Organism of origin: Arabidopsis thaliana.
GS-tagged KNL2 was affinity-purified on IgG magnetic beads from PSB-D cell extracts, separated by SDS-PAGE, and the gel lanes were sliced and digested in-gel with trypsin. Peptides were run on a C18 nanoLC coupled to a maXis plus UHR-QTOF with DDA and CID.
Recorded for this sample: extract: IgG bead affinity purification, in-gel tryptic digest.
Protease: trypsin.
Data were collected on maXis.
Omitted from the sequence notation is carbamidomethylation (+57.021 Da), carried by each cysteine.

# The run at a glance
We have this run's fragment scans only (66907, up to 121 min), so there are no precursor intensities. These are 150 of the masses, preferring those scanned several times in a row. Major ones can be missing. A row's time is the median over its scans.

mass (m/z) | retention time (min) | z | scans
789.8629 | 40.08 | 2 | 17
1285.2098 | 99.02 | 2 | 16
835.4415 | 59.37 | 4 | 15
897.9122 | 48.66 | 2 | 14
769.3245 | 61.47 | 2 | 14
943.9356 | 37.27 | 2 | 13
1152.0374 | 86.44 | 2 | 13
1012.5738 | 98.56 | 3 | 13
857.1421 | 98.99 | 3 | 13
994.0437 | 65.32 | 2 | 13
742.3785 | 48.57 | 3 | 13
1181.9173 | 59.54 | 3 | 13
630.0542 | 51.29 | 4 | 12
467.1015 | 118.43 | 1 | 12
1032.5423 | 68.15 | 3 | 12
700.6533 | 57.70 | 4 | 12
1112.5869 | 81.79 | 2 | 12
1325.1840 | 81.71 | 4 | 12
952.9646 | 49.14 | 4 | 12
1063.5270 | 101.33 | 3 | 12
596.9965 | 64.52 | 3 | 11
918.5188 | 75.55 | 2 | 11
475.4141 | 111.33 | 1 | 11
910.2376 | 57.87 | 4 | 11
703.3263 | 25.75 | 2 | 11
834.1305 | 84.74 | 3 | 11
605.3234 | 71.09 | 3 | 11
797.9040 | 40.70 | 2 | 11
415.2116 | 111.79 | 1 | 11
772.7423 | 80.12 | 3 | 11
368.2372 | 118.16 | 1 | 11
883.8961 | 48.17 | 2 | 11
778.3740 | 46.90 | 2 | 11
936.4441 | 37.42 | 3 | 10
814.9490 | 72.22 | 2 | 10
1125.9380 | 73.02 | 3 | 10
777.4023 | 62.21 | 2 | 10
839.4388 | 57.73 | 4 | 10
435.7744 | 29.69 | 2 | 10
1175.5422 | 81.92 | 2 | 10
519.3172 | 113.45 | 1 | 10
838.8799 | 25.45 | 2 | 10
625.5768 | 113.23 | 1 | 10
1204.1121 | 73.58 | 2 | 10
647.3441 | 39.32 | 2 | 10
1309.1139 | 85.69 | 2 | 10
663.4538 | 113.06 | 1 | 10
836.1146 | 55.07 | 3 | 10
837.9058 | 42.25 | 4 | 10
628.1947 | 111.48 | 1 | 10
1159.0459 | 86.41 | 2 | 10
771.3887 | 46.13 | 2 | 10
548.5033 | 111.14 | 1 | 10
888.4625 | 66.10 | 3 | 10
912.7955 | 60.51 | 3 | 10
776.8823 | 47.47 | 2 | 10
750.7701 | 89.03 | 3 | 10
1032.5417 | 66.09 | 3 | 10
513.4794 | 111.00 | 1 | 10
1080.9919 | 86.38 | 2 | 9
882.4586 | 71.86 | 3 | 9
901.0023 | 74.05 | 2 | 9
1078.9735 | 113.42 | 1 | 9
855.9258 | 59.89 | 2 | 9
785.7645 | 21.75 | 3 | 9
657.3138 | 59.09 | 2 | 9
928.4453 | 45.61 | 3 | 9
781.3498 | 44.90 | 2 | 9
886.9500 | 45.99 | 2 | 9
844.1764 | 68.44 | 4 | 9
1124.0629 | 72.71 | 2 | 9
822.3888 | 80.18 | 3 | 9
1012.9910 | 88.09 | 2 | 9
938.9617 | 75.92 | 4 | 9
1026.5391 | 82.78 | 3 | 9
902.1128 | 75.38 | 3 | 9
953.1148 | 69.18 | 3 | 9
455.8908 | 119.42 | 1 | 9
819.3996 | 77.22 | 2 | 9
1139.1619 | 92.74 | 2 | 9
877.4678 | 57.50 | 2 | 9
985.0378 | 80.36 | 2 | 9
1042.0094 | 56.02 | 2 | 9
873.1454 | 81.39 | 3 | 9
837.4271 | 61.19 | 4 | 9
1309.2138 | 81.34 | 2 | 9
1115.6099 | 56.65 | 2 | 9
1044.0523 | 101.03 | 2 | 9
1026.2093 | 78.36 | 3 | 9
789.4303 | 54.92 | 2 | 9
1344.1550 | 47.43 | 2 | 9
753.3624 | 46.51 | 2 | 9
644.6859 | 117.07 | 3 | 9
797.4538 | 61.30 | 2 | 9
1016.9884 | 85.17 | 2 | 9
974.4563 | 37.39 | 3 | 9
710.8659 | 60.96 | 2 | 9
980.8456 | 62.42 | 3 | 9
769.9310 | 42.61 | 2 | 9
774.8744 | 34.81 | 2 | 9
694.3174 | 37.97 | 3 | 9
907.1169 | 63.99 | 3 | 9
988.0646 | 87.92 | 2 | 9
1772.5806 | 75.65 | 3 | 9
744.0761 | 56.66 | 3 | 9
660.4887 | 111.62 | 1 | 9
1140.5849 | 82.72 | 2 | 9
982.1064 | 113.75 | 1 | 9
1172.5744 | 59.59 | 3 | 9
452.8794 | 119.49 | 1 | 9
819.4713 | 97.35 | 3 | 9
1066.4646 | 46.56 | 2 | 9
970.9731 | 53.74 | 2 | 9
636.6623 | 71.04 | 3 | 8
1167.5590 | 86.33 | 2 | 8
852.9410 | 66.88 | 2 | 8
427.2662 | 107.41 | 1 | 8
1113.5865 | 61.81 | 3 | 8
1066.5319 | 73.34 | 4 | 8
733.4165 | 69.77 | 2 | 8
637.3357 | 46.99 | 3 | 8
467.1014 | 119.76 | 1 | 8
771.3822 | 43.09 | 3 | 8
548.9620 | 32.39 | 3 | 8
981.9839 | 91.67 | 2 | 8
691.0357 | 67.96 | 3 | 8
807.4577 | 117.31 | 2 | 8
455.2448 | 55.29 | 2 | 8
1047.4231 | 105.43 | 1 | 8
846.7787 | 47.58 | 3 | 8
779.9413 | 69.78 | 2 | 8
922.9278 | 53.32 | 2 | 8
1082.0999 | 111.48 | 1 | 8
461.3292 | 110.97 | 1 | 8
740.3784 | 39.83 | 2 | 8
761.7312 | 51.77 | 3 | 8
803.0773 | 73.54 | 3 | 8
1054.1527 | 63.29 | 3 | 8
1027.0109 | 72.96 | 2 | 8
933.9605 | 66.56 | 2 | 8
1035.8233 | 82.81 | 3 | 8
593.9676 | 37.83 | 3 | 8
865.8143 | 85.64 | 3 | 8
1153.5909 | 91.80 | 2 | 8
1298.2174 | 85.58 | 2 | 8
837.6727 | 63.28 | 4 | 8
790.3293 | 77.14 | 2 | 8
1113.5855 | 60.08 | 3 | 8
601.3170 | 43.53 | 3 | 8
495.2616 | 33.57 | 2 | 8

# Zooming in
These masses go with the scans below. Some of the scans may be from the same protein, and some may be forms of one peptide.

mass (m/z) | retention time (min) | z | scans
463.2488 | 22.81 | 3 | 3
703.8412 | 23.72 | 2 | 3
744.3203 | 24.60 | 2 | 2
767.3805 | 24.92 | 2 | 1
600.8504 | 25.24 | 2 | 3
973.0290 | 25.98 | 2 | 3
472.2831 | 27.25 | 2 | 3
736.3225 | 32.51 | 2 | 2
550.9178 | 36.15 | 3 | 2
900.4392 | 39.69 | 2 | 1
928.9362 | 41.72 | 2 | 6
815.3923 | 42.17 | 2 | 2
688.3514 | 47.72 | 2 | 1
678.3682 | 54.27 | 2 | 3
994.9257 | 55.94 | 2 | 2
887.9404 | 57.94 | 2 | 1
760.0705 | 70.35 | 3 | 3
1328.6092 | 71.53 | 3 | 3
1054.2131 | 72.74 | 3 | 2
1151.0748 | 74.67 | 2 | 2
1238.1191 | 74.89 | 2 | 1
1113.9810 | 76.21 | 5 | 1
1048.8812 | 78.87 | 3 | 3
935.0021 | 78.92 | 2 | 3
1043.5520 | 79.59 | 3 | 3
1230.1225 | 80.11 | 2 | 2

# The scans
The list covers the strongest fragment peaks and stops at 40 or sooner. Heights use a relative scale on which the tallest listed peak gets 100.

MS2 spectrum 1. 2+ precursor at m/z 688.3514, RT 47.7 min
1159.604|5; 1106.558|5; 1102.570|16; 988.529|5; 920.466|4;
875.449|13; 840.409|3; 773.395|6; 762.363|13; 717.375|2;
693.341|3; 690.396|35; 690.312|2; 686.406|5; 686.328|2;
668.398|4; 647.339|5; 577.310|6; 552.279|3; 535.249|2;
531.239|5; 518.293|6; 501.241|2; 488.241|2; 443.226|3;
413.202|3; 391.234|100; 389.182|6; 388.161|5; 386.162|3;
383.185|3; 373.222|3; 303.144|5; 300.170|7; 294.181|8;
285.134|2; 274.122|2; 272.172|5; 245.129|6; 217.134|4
Peptide matches:
1. LCNLLDETIER [strong, 90%]
From: Splicing factor SF3a60 homolog (ATO, Q9FG01)
Explained peaks:
  518.293 y4
  647.339 y5
  762.363 y6
  875.449 y7
  988.529 y8
  1102.570 y9
  274.122 b2
  388.161 b3
  501.241 b4

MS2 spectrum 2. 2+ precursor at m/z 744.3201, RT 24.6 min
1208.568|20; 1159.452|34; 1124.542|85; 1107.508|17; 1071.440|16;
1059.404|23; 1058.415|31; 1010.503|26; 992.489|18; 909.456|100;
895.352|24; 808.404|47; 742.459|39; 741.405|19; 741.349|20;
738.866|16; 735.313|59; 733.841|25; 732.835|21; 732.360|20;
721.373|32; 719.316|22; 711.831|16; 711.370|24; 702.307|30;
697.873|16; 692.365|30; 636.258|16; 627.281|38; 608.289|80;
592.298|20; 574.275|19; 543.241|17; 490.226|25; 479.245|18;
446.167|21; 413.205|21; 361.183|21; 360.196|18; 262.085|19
Peptide matches:
1. QSLTYEEM(+15.99)EGER [strong, 90%]
From: Splicing factor SF3a60 homolog (ATO, Q9FG01)
Explained peaks:
  361.183 y3
  490.226 y4
  895.352 y7
  1058.415 y8
  1159.452 y9
  702.307 y6-CH4SO
  413.205 b4-NH3
  735.313 prec-H2O++

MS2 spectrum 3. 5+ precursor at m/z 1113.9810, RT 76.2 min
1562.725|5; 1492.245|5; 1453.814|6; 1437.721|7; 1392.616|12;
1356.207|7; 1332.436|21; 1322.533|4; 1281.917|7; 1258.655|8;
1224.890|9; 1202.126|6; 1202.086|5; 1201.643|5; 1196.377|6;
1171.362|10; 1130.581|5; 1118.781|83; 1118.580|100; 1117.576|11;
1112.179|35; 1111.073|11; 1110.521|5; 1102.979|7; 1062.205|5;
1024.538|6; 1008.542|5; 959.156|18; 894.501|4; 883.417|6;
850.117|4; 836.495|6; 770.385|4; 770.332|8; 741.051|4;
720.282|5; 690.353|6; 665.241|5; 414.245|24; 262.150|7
Peptide matches: unknown

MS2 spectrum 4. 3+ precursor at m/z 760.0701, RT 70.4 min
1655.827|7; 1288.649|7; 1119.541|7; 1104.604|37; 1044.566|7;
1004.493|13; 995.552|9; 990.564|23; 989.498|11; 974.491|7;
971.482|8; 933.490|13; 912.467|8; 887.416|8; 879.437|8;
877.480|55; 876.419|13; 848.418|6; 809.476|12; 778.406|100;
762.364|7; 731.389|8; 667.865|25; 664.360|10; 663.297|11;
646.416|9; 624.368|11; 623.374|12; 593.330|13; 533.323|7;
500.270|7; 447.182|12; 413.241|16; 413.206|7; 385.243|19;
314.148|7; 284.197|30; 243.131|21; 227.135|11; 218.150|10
Peptide matches:
1. GIIEPISDSYVNLVNADFIAK [very strong, 99%]
From: D-3-phosphoglycerate dehydrogenase 2, chloroplastic (PGDH2, O04130)
Explained peaks:
  218.150 y2
  593.330 y5
  664.360 y6
  778.406 y7
  877.480 y8
  990.564 y9
  1104.604 y10
  1655.827 y15
  933.490 y17++
  284.197 b3
  413.241 b4
  623.374 b6
  912.467 b9
  1288.649 b12
  989.498 y18-NH3++
  385.243 a4
  413.206 int(PISD)
  663.297 int(PISDSY)

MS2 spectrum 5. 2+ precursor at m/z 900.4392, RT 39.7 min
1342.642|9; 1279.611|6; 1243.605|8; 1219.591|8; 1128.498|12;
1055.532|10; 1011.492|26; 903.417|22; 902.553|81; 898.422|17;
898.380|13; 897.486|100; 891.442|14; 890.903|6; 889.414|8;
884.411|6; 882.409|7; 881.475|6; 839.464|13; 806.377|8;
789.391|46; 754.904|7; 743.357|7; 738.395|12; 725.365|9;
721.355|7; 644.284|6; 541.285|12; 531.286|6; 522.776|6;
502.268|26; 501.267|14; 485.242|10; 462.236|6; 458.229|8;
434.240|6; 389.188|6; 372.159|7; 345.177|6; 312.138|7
Peptide matches:
1. GLGMTVISHDPYAPADR [strong, 90%]
From: D-3-phosphoglycerate dehydrogenase 2, chloroplastic (PGDH2, O04130)
Explained peaks:
  458.229 y4
  789.391 y7
  1128.498 y10
  721.355 y13++
  1011.492 b10
  1342.642 b13
  806.377 y15-H2O++
  541.285 b6-H2O
  891.442 prec-H2O++

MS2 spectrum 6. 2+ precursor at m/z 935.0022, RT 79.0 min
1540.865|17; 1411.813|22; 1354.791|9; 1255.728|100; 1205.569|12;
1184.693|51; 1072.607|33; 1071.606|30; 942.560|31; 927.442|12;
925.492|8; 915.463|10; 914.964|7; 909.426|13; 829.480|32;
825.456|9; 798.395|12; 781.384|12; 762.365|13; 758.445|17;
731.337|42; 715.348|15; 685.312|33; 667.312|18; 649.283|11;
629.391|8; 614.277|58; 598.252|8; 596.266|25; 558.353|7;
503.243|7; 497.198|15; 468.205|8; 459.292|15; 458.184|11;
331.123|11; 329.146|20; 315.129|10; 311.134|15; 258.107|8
Peptide matches:
1. EAQEGVAIEIAEAVAGALK [very strong, 99%]
From: D-3-phosphoglycerate dehydrogenase 2, chloroplastic (PGDH2, O04130)
Explained peaks:
  459.292 y5
  558.353 y6
  629.391 y7
  758.445 y8
  829.480 y9
  942.560 y10
  1071.606 y11
  1184.693 y12
  1255.728 y13
  1354.791 y14
  1411.813 y15
  1540.865 y16
  329.146 b3
  458.184 b4
  614.277 b6
  685.312 b7
  798.395 b8
  927.442 b9
  311.134 b3-H2O
  497.198 b5-H2O
  596.266 b6-H2O
  667.312 b7-H2O
  781.384 b8-NH3
  909.426 b9-H2O
  258.107 int(QE)
  315.129 int(QEG)
  1072.607 y11 isotope
Likely co-fragmented peptide: FVEGDTITGGDLYATVFENTLMNHLVALPPDAMGK, charge 4, m/z 934.97; its peaks: b6 649.283, y7 715.348, b7 762.365, b12 1205.569

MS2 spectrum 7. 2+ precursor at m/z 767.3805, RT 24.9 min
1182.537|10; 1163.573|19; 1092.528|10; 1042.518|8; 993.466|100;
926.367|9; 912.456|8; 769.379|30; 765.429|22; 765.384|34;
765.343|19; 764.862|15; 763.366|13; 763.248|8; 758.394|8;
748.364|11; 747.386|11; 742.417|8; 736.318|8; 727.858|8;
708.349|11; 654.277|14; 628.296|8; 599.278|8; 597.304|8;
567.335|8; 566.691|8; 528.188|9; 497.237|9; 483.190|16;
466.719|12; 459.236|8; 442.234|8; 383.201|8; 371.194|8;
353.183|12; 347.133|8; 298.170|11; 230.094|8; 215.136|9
Peptide matches:
1. EIQAVPEDEGYRK [moderate, 75%]
From: Probable NADH dehydrogenase [ubiquinone] 1 alpha subcomplex subunit 5, mitochondrial (At5g52840, Q9FLX7), if the peptide is right
Explained peaks:
  993.466 y8
  497.237 y8++
  1092.528 y9
  1163.573 y10
  371.194 b3
  442.234 b4
  353.183 b3-H2O

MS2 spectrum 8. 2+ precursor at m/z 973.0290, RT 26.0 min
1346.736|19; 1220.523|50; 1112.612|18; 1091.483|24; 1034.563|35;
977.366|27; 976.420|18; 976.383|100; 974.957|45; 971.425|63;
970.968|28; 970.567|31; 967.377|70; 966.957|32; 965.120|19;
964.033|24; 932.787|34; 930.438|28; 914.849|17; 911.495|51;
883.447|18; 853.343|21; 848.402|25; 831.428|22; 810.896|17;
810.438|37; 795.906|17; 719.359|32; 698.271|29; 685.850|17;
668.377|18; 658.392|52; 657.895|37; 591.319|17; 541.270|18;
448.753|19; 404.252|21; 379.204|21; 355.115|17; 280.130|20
Peptide matches:
1. LIQHENVTVTPHLGASTK [weak, 60%]
From: D-3-phosphoglycerate dehydrogenase 2, chloroplastic (PGDH2, O04130), if the peptide is right
Explained peaks:
  810.438 y8
  911.495 y9
  795.906 y15++
  1034.563 b9
  964.033 prec-H2O++

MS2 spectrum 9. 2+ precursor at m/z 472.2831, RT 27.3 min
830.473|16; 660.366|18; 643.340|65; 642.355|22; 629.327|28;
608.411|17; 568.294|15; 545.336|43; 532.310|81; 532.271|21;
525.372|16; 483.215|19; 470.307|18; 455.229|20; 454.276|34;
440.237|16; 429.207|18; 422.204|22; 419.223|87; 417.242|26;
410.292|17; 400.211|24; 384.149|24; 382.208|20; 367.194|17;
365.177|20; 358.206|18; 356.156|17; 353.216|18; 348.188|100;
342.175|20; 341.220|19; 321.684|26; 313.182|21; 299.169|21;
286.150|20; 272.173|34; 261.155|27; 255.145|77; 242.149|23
Peptide matches:
1. LAVQLASGGK [very strong, 99%]
From: D-3-phosphoglycerate dehydrogenase 2, chloroplastic (PGDH2, O04130)
Explained peaks:
  261.155 y3
  348.188 y4
  419.223 y5
  532.310 y6
  660.366 y7
  830.473 y9
  642.355 y7-H2O
  643.340 y7-NH3
  321.684 y7-H2O++
  299.169 int(AVQ)
  341.220 int(VQL)

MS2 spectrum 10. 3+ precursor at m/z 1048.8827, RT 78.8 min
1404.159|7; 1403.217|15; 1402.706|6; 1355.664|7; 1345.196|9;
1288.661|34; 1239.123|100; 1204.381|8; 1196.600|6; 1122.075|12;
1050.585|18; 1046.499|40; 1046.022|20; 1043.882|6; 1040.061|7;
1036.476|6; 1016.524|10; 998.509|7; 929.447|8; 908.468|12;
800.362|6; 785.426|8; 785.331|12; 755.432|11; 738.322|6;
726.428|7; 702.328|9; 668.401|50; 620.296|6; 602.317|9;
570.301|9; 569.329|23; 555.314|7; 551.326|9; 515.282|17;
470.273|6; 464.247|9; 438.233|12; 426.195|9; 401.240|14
Peptide matches:
1. ALGVDLVSFDQAISTADFVSLHMPLTPATK [weak, 60%]
From: D-3-phosphoglycerate dehydrogenase 2, chloroplastic (PGDH2, O04130), if the peptide is right
Explained peaks:
  908.468 y17++
  1122.075 y21++
  1239.123 y23++
  1288.661 y24++
  1345.196 y25++
  1402.706 y26++
  569.329 b6
  668.401 b7
  755.432 b8
  438.233 b5-H2O
  551.326 b6-H2O
  1403.217 y26++ isotope

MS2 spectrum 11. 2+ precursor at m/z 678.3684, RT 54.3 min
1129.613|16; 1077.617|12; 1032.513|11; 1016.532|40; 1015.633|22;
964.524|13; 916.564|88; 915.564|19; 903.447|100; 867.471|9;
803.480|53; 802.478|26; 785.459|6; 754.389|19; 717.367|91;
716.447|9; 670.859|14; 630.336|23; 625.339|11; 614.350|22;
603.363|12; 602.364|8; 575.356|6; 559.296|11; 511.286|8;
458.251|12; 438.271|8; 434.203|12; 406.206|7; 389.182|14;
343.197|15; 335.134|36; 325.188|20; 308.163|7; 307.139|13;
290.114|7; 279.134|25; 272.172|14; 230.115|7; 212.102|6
Peptide matches:
1. LPIGWDGKPIPY [weak, 45%]
From: Splicing factor SF3a60 homolog (ATO, Q9FG01), if the peptide is right
Explained peaks:
  279.134 y2
  1032.513 y9
  867.471 b8
  964.524 b9
  1077.617 b10

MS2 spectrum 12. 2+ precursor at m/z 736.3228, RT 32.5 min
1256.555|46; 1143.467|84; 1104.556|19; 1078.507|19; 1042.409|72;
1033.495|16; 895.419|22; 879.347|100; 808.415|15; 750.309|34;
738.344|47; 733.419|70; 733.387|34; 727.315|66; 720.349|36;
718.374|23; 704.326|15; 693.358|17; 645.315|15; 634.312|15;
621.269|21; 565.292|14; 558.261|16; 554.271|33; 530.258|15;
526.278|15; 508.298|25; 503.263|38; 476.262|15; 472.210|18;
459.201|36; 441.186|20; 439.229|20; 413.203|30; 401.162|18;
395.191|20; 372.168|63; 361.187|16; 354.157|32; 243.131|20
Against scan 2, this peptide measures about 15.99 Da lighter. The peaks in common include that scan's y3. Moved by the same mass: that scan's y7 to 879.347, y8 to 1042.409, y9 to 1143.467.
Peptide matches:
1. QSLTYEEMEGER [very strong, 99%]
From: Splicing factor SF3a60 homolog (ATO, Q9FG01)
Explained peaks:
  361.187 y3
  621.269 y5
  750.309 y6
  879.347 y7
  1042.409 y8
  1143.467 y9
  1256.555 y10
  472.210 y4-H2O
  413.203 b4-NH3
  704.326 b6-H2O
  727.315 prec-H2O++

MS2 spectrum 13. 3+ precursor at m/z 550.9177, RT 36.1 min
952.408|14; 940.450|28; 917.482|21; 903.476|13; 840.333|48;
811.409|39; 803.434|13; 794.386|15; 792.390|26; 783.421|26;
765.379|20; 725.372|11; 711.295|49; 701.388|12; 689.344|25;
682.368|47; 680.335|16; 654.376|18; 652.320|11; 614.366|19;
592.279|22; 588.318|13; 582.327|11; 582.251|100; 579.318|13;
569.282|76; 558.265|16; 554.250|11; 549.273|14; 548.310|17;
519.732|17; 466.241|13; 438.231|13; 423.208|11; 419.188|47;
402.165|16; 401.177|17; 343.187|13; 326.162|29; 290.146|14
Peptide matches:
1. WRPELEEEYEDR [very strong, 99%]
From: Splicing factor SF3a60 homolog (ATO, Q9FG01)
Explained peaks:
  290.146 y2
  419.188 y3
  582.251 y4
  711.295 y5
  840.333 y6
  343.187 b2
  569.282 b4
  682.368 b5
  811.409 b6
  940.450 b7
  401.177 y3-H2O
  402.165 y3-NH3
  326.162 b2-NH3
  794.386 b6-NH3
  654.376 a5

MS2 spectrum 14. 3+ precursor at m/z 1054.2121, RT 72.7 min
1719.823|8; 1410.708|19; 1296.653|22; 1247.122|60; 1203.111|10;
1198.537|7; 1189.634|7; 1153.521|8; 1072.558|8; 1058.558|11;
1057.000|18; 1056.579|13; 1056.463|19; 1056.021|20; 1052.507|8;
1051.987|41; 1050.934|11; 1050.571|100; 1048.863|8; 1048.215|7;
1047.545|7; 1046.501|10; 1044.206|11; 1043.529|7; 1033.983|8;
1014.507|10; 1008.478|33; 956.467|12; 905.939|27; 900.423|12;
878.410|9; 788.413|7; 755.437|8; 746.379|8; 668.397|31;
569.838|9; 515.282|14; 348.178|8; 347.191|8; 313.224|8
Peptide matches:
1. ALGVDLVSFDQAISTADFVSLHM(+15.99)PLTPATK [weak, 60%]
From: D-3-phosphoglycerate dehydrogenase 2, chloroplastic (PGDH2, O04130), if the peptide is right
Explained peaks:
  1072.558 y20++
  1247.122 y23++
  1296.653 y24++
  1410.708 y26++
  668.397 b7
  755.437 b8
  1048.215 prec-H2O+++

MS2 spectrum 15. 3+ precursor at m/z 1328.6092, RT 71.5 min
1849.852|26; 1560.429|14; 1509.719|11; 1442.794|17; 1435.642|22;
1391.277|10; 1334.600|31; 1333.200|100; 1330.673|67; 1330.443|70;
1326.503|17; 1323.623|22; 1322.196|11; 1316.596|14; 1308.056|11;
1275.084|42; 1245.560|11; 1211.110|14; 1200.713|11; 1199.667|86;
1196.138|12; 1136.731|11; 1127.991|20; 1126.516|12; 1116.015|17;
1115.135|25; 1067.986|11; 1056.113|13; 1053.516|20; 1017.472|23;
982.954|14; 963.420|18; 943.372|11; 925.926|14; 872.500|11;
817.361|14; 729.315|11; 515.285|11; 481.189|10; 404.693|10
Peptide matches:
1. LVETYEDKDGAWDDEIAALGGQTATGTNVFSEFYDR [weak, 60%]
From: Splicing factor SF3a60 homolog (ATO, Q9FG01), if the peptide is right
Explained peaks:
  729.315 y5
  963.420 y7
  1334.600 y11
  1435.642 y12
  1849.852 y17
  1017.472 y19++
  1067.986 b19++
  1275.084 b24++
  1316.596 y11-H2O
  1116.015 b21-H2O++

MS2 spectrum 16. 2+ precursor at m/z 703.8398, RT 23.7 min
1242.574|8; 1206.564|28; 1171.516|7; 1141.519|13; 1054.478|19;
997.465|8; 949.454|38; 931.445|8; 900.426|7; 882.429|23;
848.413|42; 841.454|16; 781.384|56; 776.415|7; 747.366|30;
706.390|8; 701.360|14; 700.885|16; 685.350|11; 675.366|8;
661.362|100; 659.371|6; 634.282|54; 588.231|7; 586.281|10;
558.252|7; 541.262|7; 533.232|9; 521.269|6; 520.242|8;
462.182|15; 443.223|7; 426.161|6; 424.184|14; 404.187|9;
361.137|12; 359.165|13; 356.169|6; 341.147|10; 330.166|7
Peptide matches:
1. TVEQTTLTEDNR [very strong, 99%]
From: D-3-phosphoglycerate dehydrogenase 2, chloroplastic (PGDH2, O04130)
Explained peaks:
  404.187 y3
  533.232 y4
  634.282 y5
  747.366 y6
  848.413 y7
  949.454 y8
  1206.564 y10
  330.166 b3
  931.445 y8-H2O
  541.262 b5-H2O

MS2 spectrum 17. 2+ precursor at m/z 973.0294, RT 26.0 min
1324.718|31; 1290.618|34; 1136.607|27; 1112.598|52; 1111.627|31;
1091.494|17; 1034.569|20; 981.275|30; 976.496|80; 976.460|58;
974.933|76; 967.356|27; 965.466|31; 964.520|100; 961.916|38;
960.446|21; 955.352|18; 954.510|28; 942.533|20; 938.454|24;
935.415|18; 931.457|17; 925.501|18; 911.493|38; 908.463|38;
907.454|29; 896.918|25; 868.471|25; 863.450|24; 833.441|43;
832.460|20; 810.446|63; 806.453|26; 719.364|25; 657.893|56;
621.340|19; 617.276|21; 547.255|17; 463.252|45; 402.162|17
Peptide matches:
1. LIQHENVTVTPHLGASTK [strong, 90%]
From: D-3-phosphoglycerate dehydrogenase 2, chloroplastic (PGDH2, O04130)
Explained peaks:
  463.252 y5
  810.446 y8
  911.493 y9
  1111.627 y11
  1324.718 y13
  621.340 b5
  1034.569 b9
  964.520 prec-NH3++

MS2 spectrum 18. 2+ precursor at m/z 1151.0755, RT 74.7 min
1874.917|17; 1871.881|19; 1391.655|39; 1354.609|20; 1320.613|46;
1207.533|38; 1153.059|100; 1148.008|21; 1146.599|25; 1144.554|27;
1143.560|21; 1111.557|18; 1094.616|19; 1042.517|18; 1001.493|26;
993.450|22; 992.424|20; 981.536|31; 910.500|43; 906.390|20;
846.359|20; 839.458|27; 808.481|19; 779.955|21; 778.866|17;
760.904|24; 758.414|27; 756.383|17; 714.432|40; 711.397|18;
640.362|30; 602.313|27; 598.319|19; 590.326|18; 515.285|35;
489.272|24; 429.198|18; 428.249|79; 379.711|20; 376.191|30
Peptide matches:
1. ALDAGIVAQAALDVFCEEPPSK [strong, 90%]
From: D-3-phosphoglycerate dehydrogenase 2, chloroplastic (PGDH2, O04130)
Explained peaks:
  428.249 y4
  846.359 y7
  993.450 y8
  1207.533 y10
  1320.613 y11
  1391.655 y12
  1001.493 y19++
  640.362 b7
  711.397 b8
  839.458 b9
  910.500 b10
  981.536 b11
  1094.616 b12

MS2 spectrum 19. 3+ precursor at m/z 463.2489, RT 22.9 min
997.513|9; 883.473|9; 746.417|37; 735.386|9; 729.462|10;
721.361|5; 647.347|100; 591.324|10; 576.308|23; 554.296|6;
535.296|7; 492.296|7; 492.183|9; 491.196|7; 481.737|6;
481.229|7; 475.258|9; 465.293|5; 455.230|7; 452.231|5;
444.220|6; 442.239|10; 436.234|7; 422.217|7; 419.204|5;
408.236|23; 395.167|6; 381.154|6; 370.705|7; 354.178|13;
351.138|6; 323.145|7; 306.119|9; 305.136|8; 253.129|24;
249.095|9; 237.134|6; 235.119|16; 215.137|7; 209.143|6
Against scan 17, this peptide measures about 557.32 Da lighter. Shifted by that mass: scan 17's y8 to 253.129 (y2 here), y9 to 354.178 (y3 here), y11 to 554.296 (y5 here).
Peptide matches:
1. LIQHENVTVTPH [strong, 90%]
From: D-3-phosphoglycerate dehydrogenase 2, chloroplastic (PGDH2, O04130)
Explained peaks:
  253.129 y2
  354.178 y3
  554.296 y5
  492.296 b4
  735.386 b6
  235.119 y2-H2O

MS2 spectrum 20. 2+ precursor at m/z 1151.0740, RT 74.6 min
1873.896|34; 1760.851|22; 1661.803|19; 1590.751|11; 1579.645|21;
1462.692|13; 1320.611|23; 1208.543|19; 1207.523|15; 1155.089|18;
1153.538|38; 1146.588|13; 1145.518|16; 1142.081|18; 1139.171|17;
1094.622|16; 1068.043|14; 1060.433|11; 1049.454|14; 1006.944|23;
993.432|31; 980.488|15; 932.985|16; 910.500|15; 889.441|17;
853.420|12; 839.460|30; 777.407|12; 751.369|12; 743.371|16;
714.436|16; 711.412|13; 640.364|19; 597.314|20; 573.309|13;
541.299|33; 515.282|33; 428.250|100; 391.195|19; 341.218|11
The same precursor as scan 18 and at about the same time. The peaks in common include that scan's b8, b9, b10, b12, y4, y8, y10 and y11.
Peptide matches:
1. ALDAGIVAQAALDVFCEEPPSK [strong, 90%]
From: D-3-phosphoglycerate dehydrogenase 2, chloroplastic (PGDH2, O04130)
Explained peaks:
  428.250 y4
  993.432 y8
  1207.523 y10
  1320.611 y11
  1462.692 y13
  1590.751 y14
  1661.803 y15
  1760.851 y16
  541.299 b6
  640.364 b7
  711.412 b8
  839.460 b9
  910.500 b10
  1094.622 b12
  1873.896 b18
  1142.081 prec-H2O++
  341.218 int(AGIV)

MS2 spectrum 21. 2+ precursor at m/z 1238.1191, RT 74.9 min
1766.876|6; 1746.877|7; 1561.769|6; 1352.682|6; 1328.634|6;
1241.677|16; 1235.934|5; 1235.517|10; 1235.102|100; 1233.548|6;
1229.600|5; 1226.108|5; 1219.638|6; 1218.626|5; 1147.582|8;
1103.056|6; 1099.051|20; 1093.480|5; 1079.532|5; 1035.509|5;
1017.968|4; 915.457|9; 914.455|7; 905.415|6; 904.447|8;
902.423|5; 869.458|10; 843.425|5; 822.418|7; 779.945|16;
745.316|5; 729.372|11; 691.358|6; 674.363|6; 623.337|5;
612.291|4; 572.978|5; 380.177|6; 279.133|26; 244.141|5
Peptide matches:
1. GELSATAVNAPM(+15.99)VAPEVLSELTPY [strong, 90%]
From: D-3-phosphoglycerate dehydrogenase 2, chloroplastic (PGDH2, O04130)
Explained peaks:
  279.133 y2
  380.177 y3
  822.418 y7
  1147.582 y10
  1218.626 y11
  1561.769 y14
  1746.877 y16
  729.372 b8
  843.425 b9
  914.455 b10
  1328.634 b14
  1766.876 b18
  612.291 b7-H2O
  1229.600 prec-NH3++
  1219.638 y11 isotope

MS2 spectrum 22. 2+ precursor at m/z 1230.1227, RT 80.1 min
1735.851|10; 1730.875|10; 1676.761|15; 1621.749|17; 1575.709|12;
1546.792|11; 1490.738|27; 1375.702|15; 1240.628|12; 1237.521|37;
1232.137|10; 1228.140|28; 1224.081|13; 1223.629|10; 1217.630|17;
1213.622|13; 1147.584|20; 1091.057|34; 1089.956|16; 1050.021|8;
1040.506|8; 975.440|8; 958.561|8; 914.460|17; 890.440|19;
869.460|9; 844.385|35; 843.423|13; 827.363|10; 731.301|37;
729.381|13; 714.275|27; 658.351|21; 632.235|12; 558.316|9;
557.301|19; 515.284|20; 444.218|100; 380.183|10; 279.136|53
Relative to scan 21, the neutral mass is about 15.99 Da lighter. The peaks in common include scan 21's b8, b9, b10, y2, y3 and y10. Shifted by that mass: scan 21's y16 to 1730.875.
Peptide matches:
1. GELSATAVNAPMVAPEVLSELTPY [strong, 90%]
From: D-3-phosphoglycerate dehydrogenase 2, chloroplastic (PGDH2, O04130)
Explained peaks:
  279.136 y2
  380.183 y3
  1147.584 y10
  1730.875 y16
  729.381 b8
  843.423 b9
  914.460 b10

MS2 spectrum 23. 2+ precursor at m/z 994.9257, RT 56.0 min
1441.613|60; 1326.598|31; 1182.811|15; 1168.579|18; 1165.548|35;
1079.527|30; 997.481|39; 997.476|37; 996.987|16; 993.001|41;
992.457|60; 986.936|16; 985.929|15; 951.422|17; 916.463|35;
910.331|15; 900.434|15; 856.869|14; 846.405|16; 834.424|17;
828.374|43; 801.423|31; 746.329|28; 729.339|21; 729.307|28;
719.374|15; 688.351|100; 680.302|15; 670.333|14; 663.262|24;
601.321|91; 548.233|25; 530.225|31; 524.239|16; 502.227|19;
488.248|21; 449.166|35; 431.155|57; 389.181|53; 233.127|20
Peptide matches:
1. EFGDVDCSYDLSPEDLK [very strong, 99%]
From: D-3-phosphoglycerate dehydrogenase 2, chloroplastic (PGDH2, O04130)
Explained peaks:
  601.321 y5
  688.351 y6
  916.463 y8
  1079.527 y9
  1326.598 y11
  1441.613 y12
  856.869 y15++
  449.166 b4
  548.233 b5
  663.262 b6
  910.331 b8
  670.333 y6-H2O
  431.155 b4-H2O
  530.225 b5-H2O
  985.929 prec-H2O++

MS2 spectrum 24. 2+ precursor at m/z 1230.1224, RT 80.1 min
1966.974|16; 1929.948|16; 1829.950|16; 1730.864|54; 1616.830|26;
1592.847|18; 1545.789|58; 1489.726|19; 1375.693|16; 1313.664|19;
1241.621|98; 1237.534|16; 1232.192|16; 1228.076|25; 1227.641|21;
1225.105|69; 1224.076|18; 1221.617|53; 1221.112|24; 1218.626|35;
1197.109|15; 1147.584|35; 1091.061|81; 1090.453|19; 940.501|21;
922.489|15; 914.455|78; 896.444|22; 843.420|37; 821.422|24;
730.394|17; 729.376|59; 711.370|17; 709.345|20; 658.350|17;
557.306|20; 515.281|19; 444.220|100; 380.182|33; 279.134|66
The same precursor as scan 22 and at about the same time. The peaks in common include scan 22's b8, b9, b10, y2, y3, y10 and y16.
Peptide matches:
1. GELSATAVNAPMVAPEVLSELTPY [strong, 90%]
From: D-3-phosphoglycerate dehydrogenase 2, chloroplastic (PGDH2, O04130)
Explained peaks:
  279.134 y2
  380.182 y3
  709.345 y6
  1147.584 y10
  1218.626 y11
  1545.789 y14
  1616.830 y15
  1730.864 y16
  1829.950 y17
  729.376 b8
  843.420 b9
  914.455 b10
  1241.621 b13
  1966.974 b20
  711.370 b8-H2O
  896.444 b10-H2O
  1221.112 prec-H2O++
  1221.617 prec-NH3++

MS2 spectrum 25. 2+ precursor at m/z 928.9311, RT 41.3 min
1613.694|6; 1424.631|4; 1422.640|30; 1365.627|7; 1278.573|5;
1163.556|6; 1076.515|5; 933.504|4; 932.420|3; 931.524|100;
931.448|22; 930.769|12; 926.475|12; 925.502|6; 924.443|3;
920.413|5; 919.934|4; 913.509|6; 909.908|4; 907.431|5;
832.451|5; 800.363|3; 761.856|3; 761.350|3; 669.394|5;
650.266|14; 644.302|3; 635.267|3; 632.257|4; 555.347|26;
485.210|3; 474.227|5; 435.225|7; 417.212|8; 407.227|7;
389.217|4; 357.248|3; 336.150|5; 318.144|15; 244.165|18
Peptide matches:
1. FSTVGSDSDEYNPTLPK [very strong, 99%]
From: D-3-phosphoglycerate dehydrogenase 2, chloroplastic (PGDH2, O04130)
Explained peaks:
  244.165 y2
  357.248 y3
  555.347 y5
  669.394 y6
  832.451 y7
  1076.515 y9
  1163.556 y10
  1278.573 y11
  1365.627 y12
  1422.640 y13
  761.350 y14++
  336.150 b3
  435.225 b4
  1613.694 b15
  318.144 b3-H2O
  417.212 b4-H2O
  474.227 b5-H2O
  407.227 a4
  919.934 prec-H2O++
  920.413 prec-NH3++
  761.856 y14++ isotope

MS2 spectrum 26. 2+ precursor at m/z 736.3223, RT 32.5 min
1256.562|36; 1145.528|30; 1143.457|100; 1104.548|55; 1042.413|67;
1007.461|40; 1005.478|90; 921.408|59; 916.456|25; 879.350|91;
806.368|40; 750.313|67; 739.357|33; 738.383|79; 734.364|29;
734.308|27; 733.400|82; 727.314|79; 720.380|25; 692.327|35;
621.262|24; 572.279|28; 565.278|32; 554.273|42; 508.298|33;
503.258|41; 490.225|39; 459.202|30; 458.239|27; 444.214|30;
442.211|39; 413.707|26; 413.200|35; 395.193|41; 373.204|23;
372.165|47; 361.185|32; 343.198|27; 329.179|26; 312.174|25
The same precursor as scan 12 and at about the same time. Shared peaks include scan 12's y3, y5, y6, y7, y8, y9 and y10.
Peptide matches:
1. QSLTYEEMEGER [very strong, 99%]
From: Splicing factor SF3a60 homolog (ATO, Q9FG01)
Explained peaks:
  361.185 y3
  490.225 y4
  621.262 y5
  750.313 y6
  879.350 y7
  1042.413 y8
  1143.457 y9
  1256.562 y10
  329.179 b3
  413.200 b4-NH3
  727.314 prec-H2O++

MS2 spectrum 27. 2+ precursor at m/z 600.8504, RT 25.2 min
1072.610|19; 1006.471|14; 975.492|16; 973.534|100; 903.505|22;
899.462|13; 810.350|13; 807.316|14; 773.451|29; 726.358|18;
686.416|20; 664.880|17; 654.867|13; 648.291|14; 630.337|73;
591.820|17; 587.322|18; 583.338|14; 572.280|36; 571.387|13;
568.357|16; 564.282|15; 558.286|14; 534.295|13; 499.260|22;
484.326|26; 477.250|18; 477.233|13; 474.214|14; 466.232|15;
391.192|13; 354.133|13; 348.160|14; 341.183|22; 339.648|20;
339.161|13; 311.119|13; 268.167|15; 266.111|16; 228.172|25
Peptide matches:
1. KVAESDALIVR [very strong, 99%]
From: D-3-phosphoglycerate dehydrogenase 2, chloroplastic (PGDH2, O04130)
Explained peaks:
  571.387 y5
  686.416 y6
  773.451 y7
  973.534 y9
  1072.610 y10
  228.172 b2

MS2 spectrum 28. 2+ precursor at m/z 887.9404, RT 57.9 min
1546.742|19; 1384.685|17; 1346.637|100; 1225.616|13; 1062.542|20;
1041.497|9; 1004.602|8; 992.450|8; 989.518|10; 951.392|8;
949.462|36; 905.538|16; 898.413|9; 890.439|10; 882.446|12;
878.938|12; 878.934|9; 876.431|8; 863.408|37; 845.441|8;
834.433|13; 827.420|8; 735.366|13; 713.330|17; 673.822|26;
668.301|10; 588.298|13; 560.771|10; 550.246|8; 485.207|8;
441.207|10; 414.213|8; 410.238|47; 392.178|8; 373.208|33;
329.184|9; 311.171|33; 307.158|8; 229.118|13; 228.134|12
Peptide matches:
1. VEYSAYLDVFSQPEK [strong, 90%]
From: Splicing factor SF3a60 homolog (ATO, Q9FG01)
Explained peaks:
  373.208 y3
  588.298 y5
  735.366 y6
  834.433 y7
  949.462 y8
  1062.542 y9
  1225.616 y10
  1546.742 y13
  229.118 b2
  392.178 b3
  550.246 b5
  878.934 prec-H2O++

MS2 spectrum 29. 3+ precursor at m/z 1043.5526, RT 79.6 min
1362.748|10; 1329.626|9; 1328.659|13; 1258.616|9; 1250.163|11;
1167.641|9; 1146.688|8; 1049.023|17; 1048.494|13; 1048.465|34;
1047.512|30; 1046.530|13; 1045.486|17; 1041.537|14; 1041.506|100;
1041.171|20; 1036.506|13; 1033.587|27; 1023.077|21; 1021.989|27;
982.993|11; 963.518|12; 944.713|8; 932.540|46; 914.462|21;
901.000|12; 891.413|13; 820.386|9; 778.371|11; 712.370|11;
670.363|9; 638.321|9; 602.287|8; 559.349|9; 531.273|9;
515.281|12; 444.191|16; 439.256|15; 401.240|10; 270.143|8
Relative to scan 21, this peptide measures about 653.41 Da heavier. Shared peaks include that scan's b10 and b14. Shifted by that mass: that scan's y2 to 932.540 (y8 here), y3 to 1033.587 (y9 here).
Peptide matches:
1. GELSATAVNAPM(+15.99)VAPEVLSELTPYIVLAEK [strong, 90%]
From: D-3-phosphoglycerate dehydrogenase 2, chloroplastic (PGDH2, O04130)
Explained peaks:
  559.349 y5
  932.540 y8
  1033.587 y9
  1146.688 y10
  1362.748 y12
  901.000 y16++
  1250.163 y23++
  914.462 b10
  1328.659 b14
  439.256 int(PEVL)

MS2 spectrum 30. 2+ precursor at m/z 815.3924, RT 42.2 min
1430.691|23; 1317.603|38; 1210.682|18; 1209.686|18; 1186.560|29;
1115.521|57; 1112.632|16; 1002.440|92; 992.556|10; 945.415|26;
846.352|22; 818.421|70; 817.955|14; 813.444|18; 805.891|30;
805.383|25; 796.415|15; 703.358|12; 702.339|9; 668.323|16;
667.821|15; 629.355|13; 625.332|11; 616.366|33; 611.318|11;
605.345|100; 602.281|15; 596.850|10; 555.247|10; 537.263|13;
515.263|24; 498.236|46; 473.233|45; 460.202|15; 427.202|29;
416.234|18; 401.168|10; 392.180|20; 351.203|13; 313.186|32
Peptide matches:
1. QAIMAIGVDEEPDNK [very strong, 99%]
From: D-3-phosphoglycerate dehydrogenase 2, chloroplastic (PGDH2, O04130)
Explained peaks:
  473.233 y4
  602.281 y5
  846.352 y7
  945.415 y8
  1002.440 y9
  1115.521 y10
  1186.560 y11
  1317.603 y12
  1430.691 y13
  313.186 b3
  515.263 b5
  427.202 b4-NH3
  498.236 b5-NH3
  611.318 b6-NH3
  401.168 int(GVDE)

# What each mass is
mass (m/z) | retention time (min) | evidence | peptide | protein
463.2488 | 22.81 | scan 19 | LIQHENVTVTPH | PGDH2
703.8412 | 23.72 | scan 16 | TVEQTTLTEDNR | PGDH2
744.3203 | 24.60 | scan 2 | QSLTYEEM(+15.99)EGER | ATO
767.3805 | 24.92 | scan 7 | EIQAVPEDEGYRK (uncertain) | At5g52840, if the peptide is right
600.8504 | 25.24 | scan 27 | KVAESDALIVR | PGDH2
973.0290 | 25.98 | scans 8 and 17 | LIQHENVTVTPHLGASTK | PGDH2
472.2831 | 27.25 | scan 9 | LAVQLASGGK | PGDH2
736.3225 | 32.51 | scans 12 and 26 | QSLTYEEMEGER | ATO
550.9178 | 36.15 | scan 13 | WRPELEEEYEDR | ATO
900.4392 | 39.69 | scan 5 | GLGMTVISHDPYAPADR | PGDH2
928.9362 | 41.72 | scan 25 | FSTVGSDSDEYNPTLPK | PGDH2
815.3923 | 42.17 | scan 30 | QAIMAIGVDEEPDNK | PGDH2
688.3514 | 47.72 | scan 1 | LCNLLDETIER | ATO
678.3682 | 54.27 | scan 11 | LPIGWDGKPIPY (only a guess) | ATO, if the peptide is right
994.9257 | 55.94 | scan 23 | EFGDVDCSYDLSPEDLK | PGDH2
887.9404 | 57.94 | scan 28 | VEYSAYLDVFSQPEK | ATO
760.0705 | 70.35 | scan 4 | GIIEPISDSYVNLVNADFIAK | PGDH2
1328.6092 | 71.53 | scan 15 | LVETYEDKDGAWDDEIAALGGQTATGTNVFSEFYDR (uncertain) | ATO, if the peptide is right
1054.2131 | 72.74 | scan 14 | ALGVDLVSFDQAISTADFVSLHM(+15.99)PLTPATK (uncertain) | PGDH2, if the peptide is right
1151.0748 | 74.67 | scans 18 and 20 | ALDAGIVAQAALDVFCEEPPSK | PGDH2
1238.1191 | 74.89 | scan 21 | GELSATAVNAPM(+15.99)VAPEVLSELTPY | PGDH2
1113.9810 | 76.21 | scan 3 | not assigned | -
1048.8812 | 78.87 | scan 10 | ALGVDLVSFDQAISTADFVSLHMPLTPATK (uncertain) | PGDH2, if the peptide is right
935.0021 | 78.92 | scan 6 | EAQEGVAIEIAEAVAGALK | PGDH2
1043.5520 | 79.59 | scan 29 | GELSATAVNAPM(+15.99)VAPEVLSELTPYIVLAEK | PGDH2
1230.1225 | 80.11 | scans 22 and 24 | GELSATAVNAPMVAPEVLSELTPY | PGDH2

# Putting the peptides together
- Scans 1, 2, 12, 13, 26 and 28: 4 peptides of Splicing factor SF3a60 homolog (ATO, Q9FG01). These scans cover residues 156-170, 332-342, 351-362 and 474-485 of its 504 residues. Scans 11 and 15 may belong here too.
- Scans 4, 5, 6, 9, 16, 17, 18, 19, 20, 21, 22, 23, 24, 25, 27, 29 and 30: 14 peptides of D-3-phosphoglycerate dehydrogenase 2, chloroplastic (PGDH2, O04130). These scans cover residues 54-82, 101-117, 119-129, 242-258, 324-345, 349-415, 419-428, 458-478 and 591-605 of its 624 residues. Scans 8, 10 and 14 may belong here too.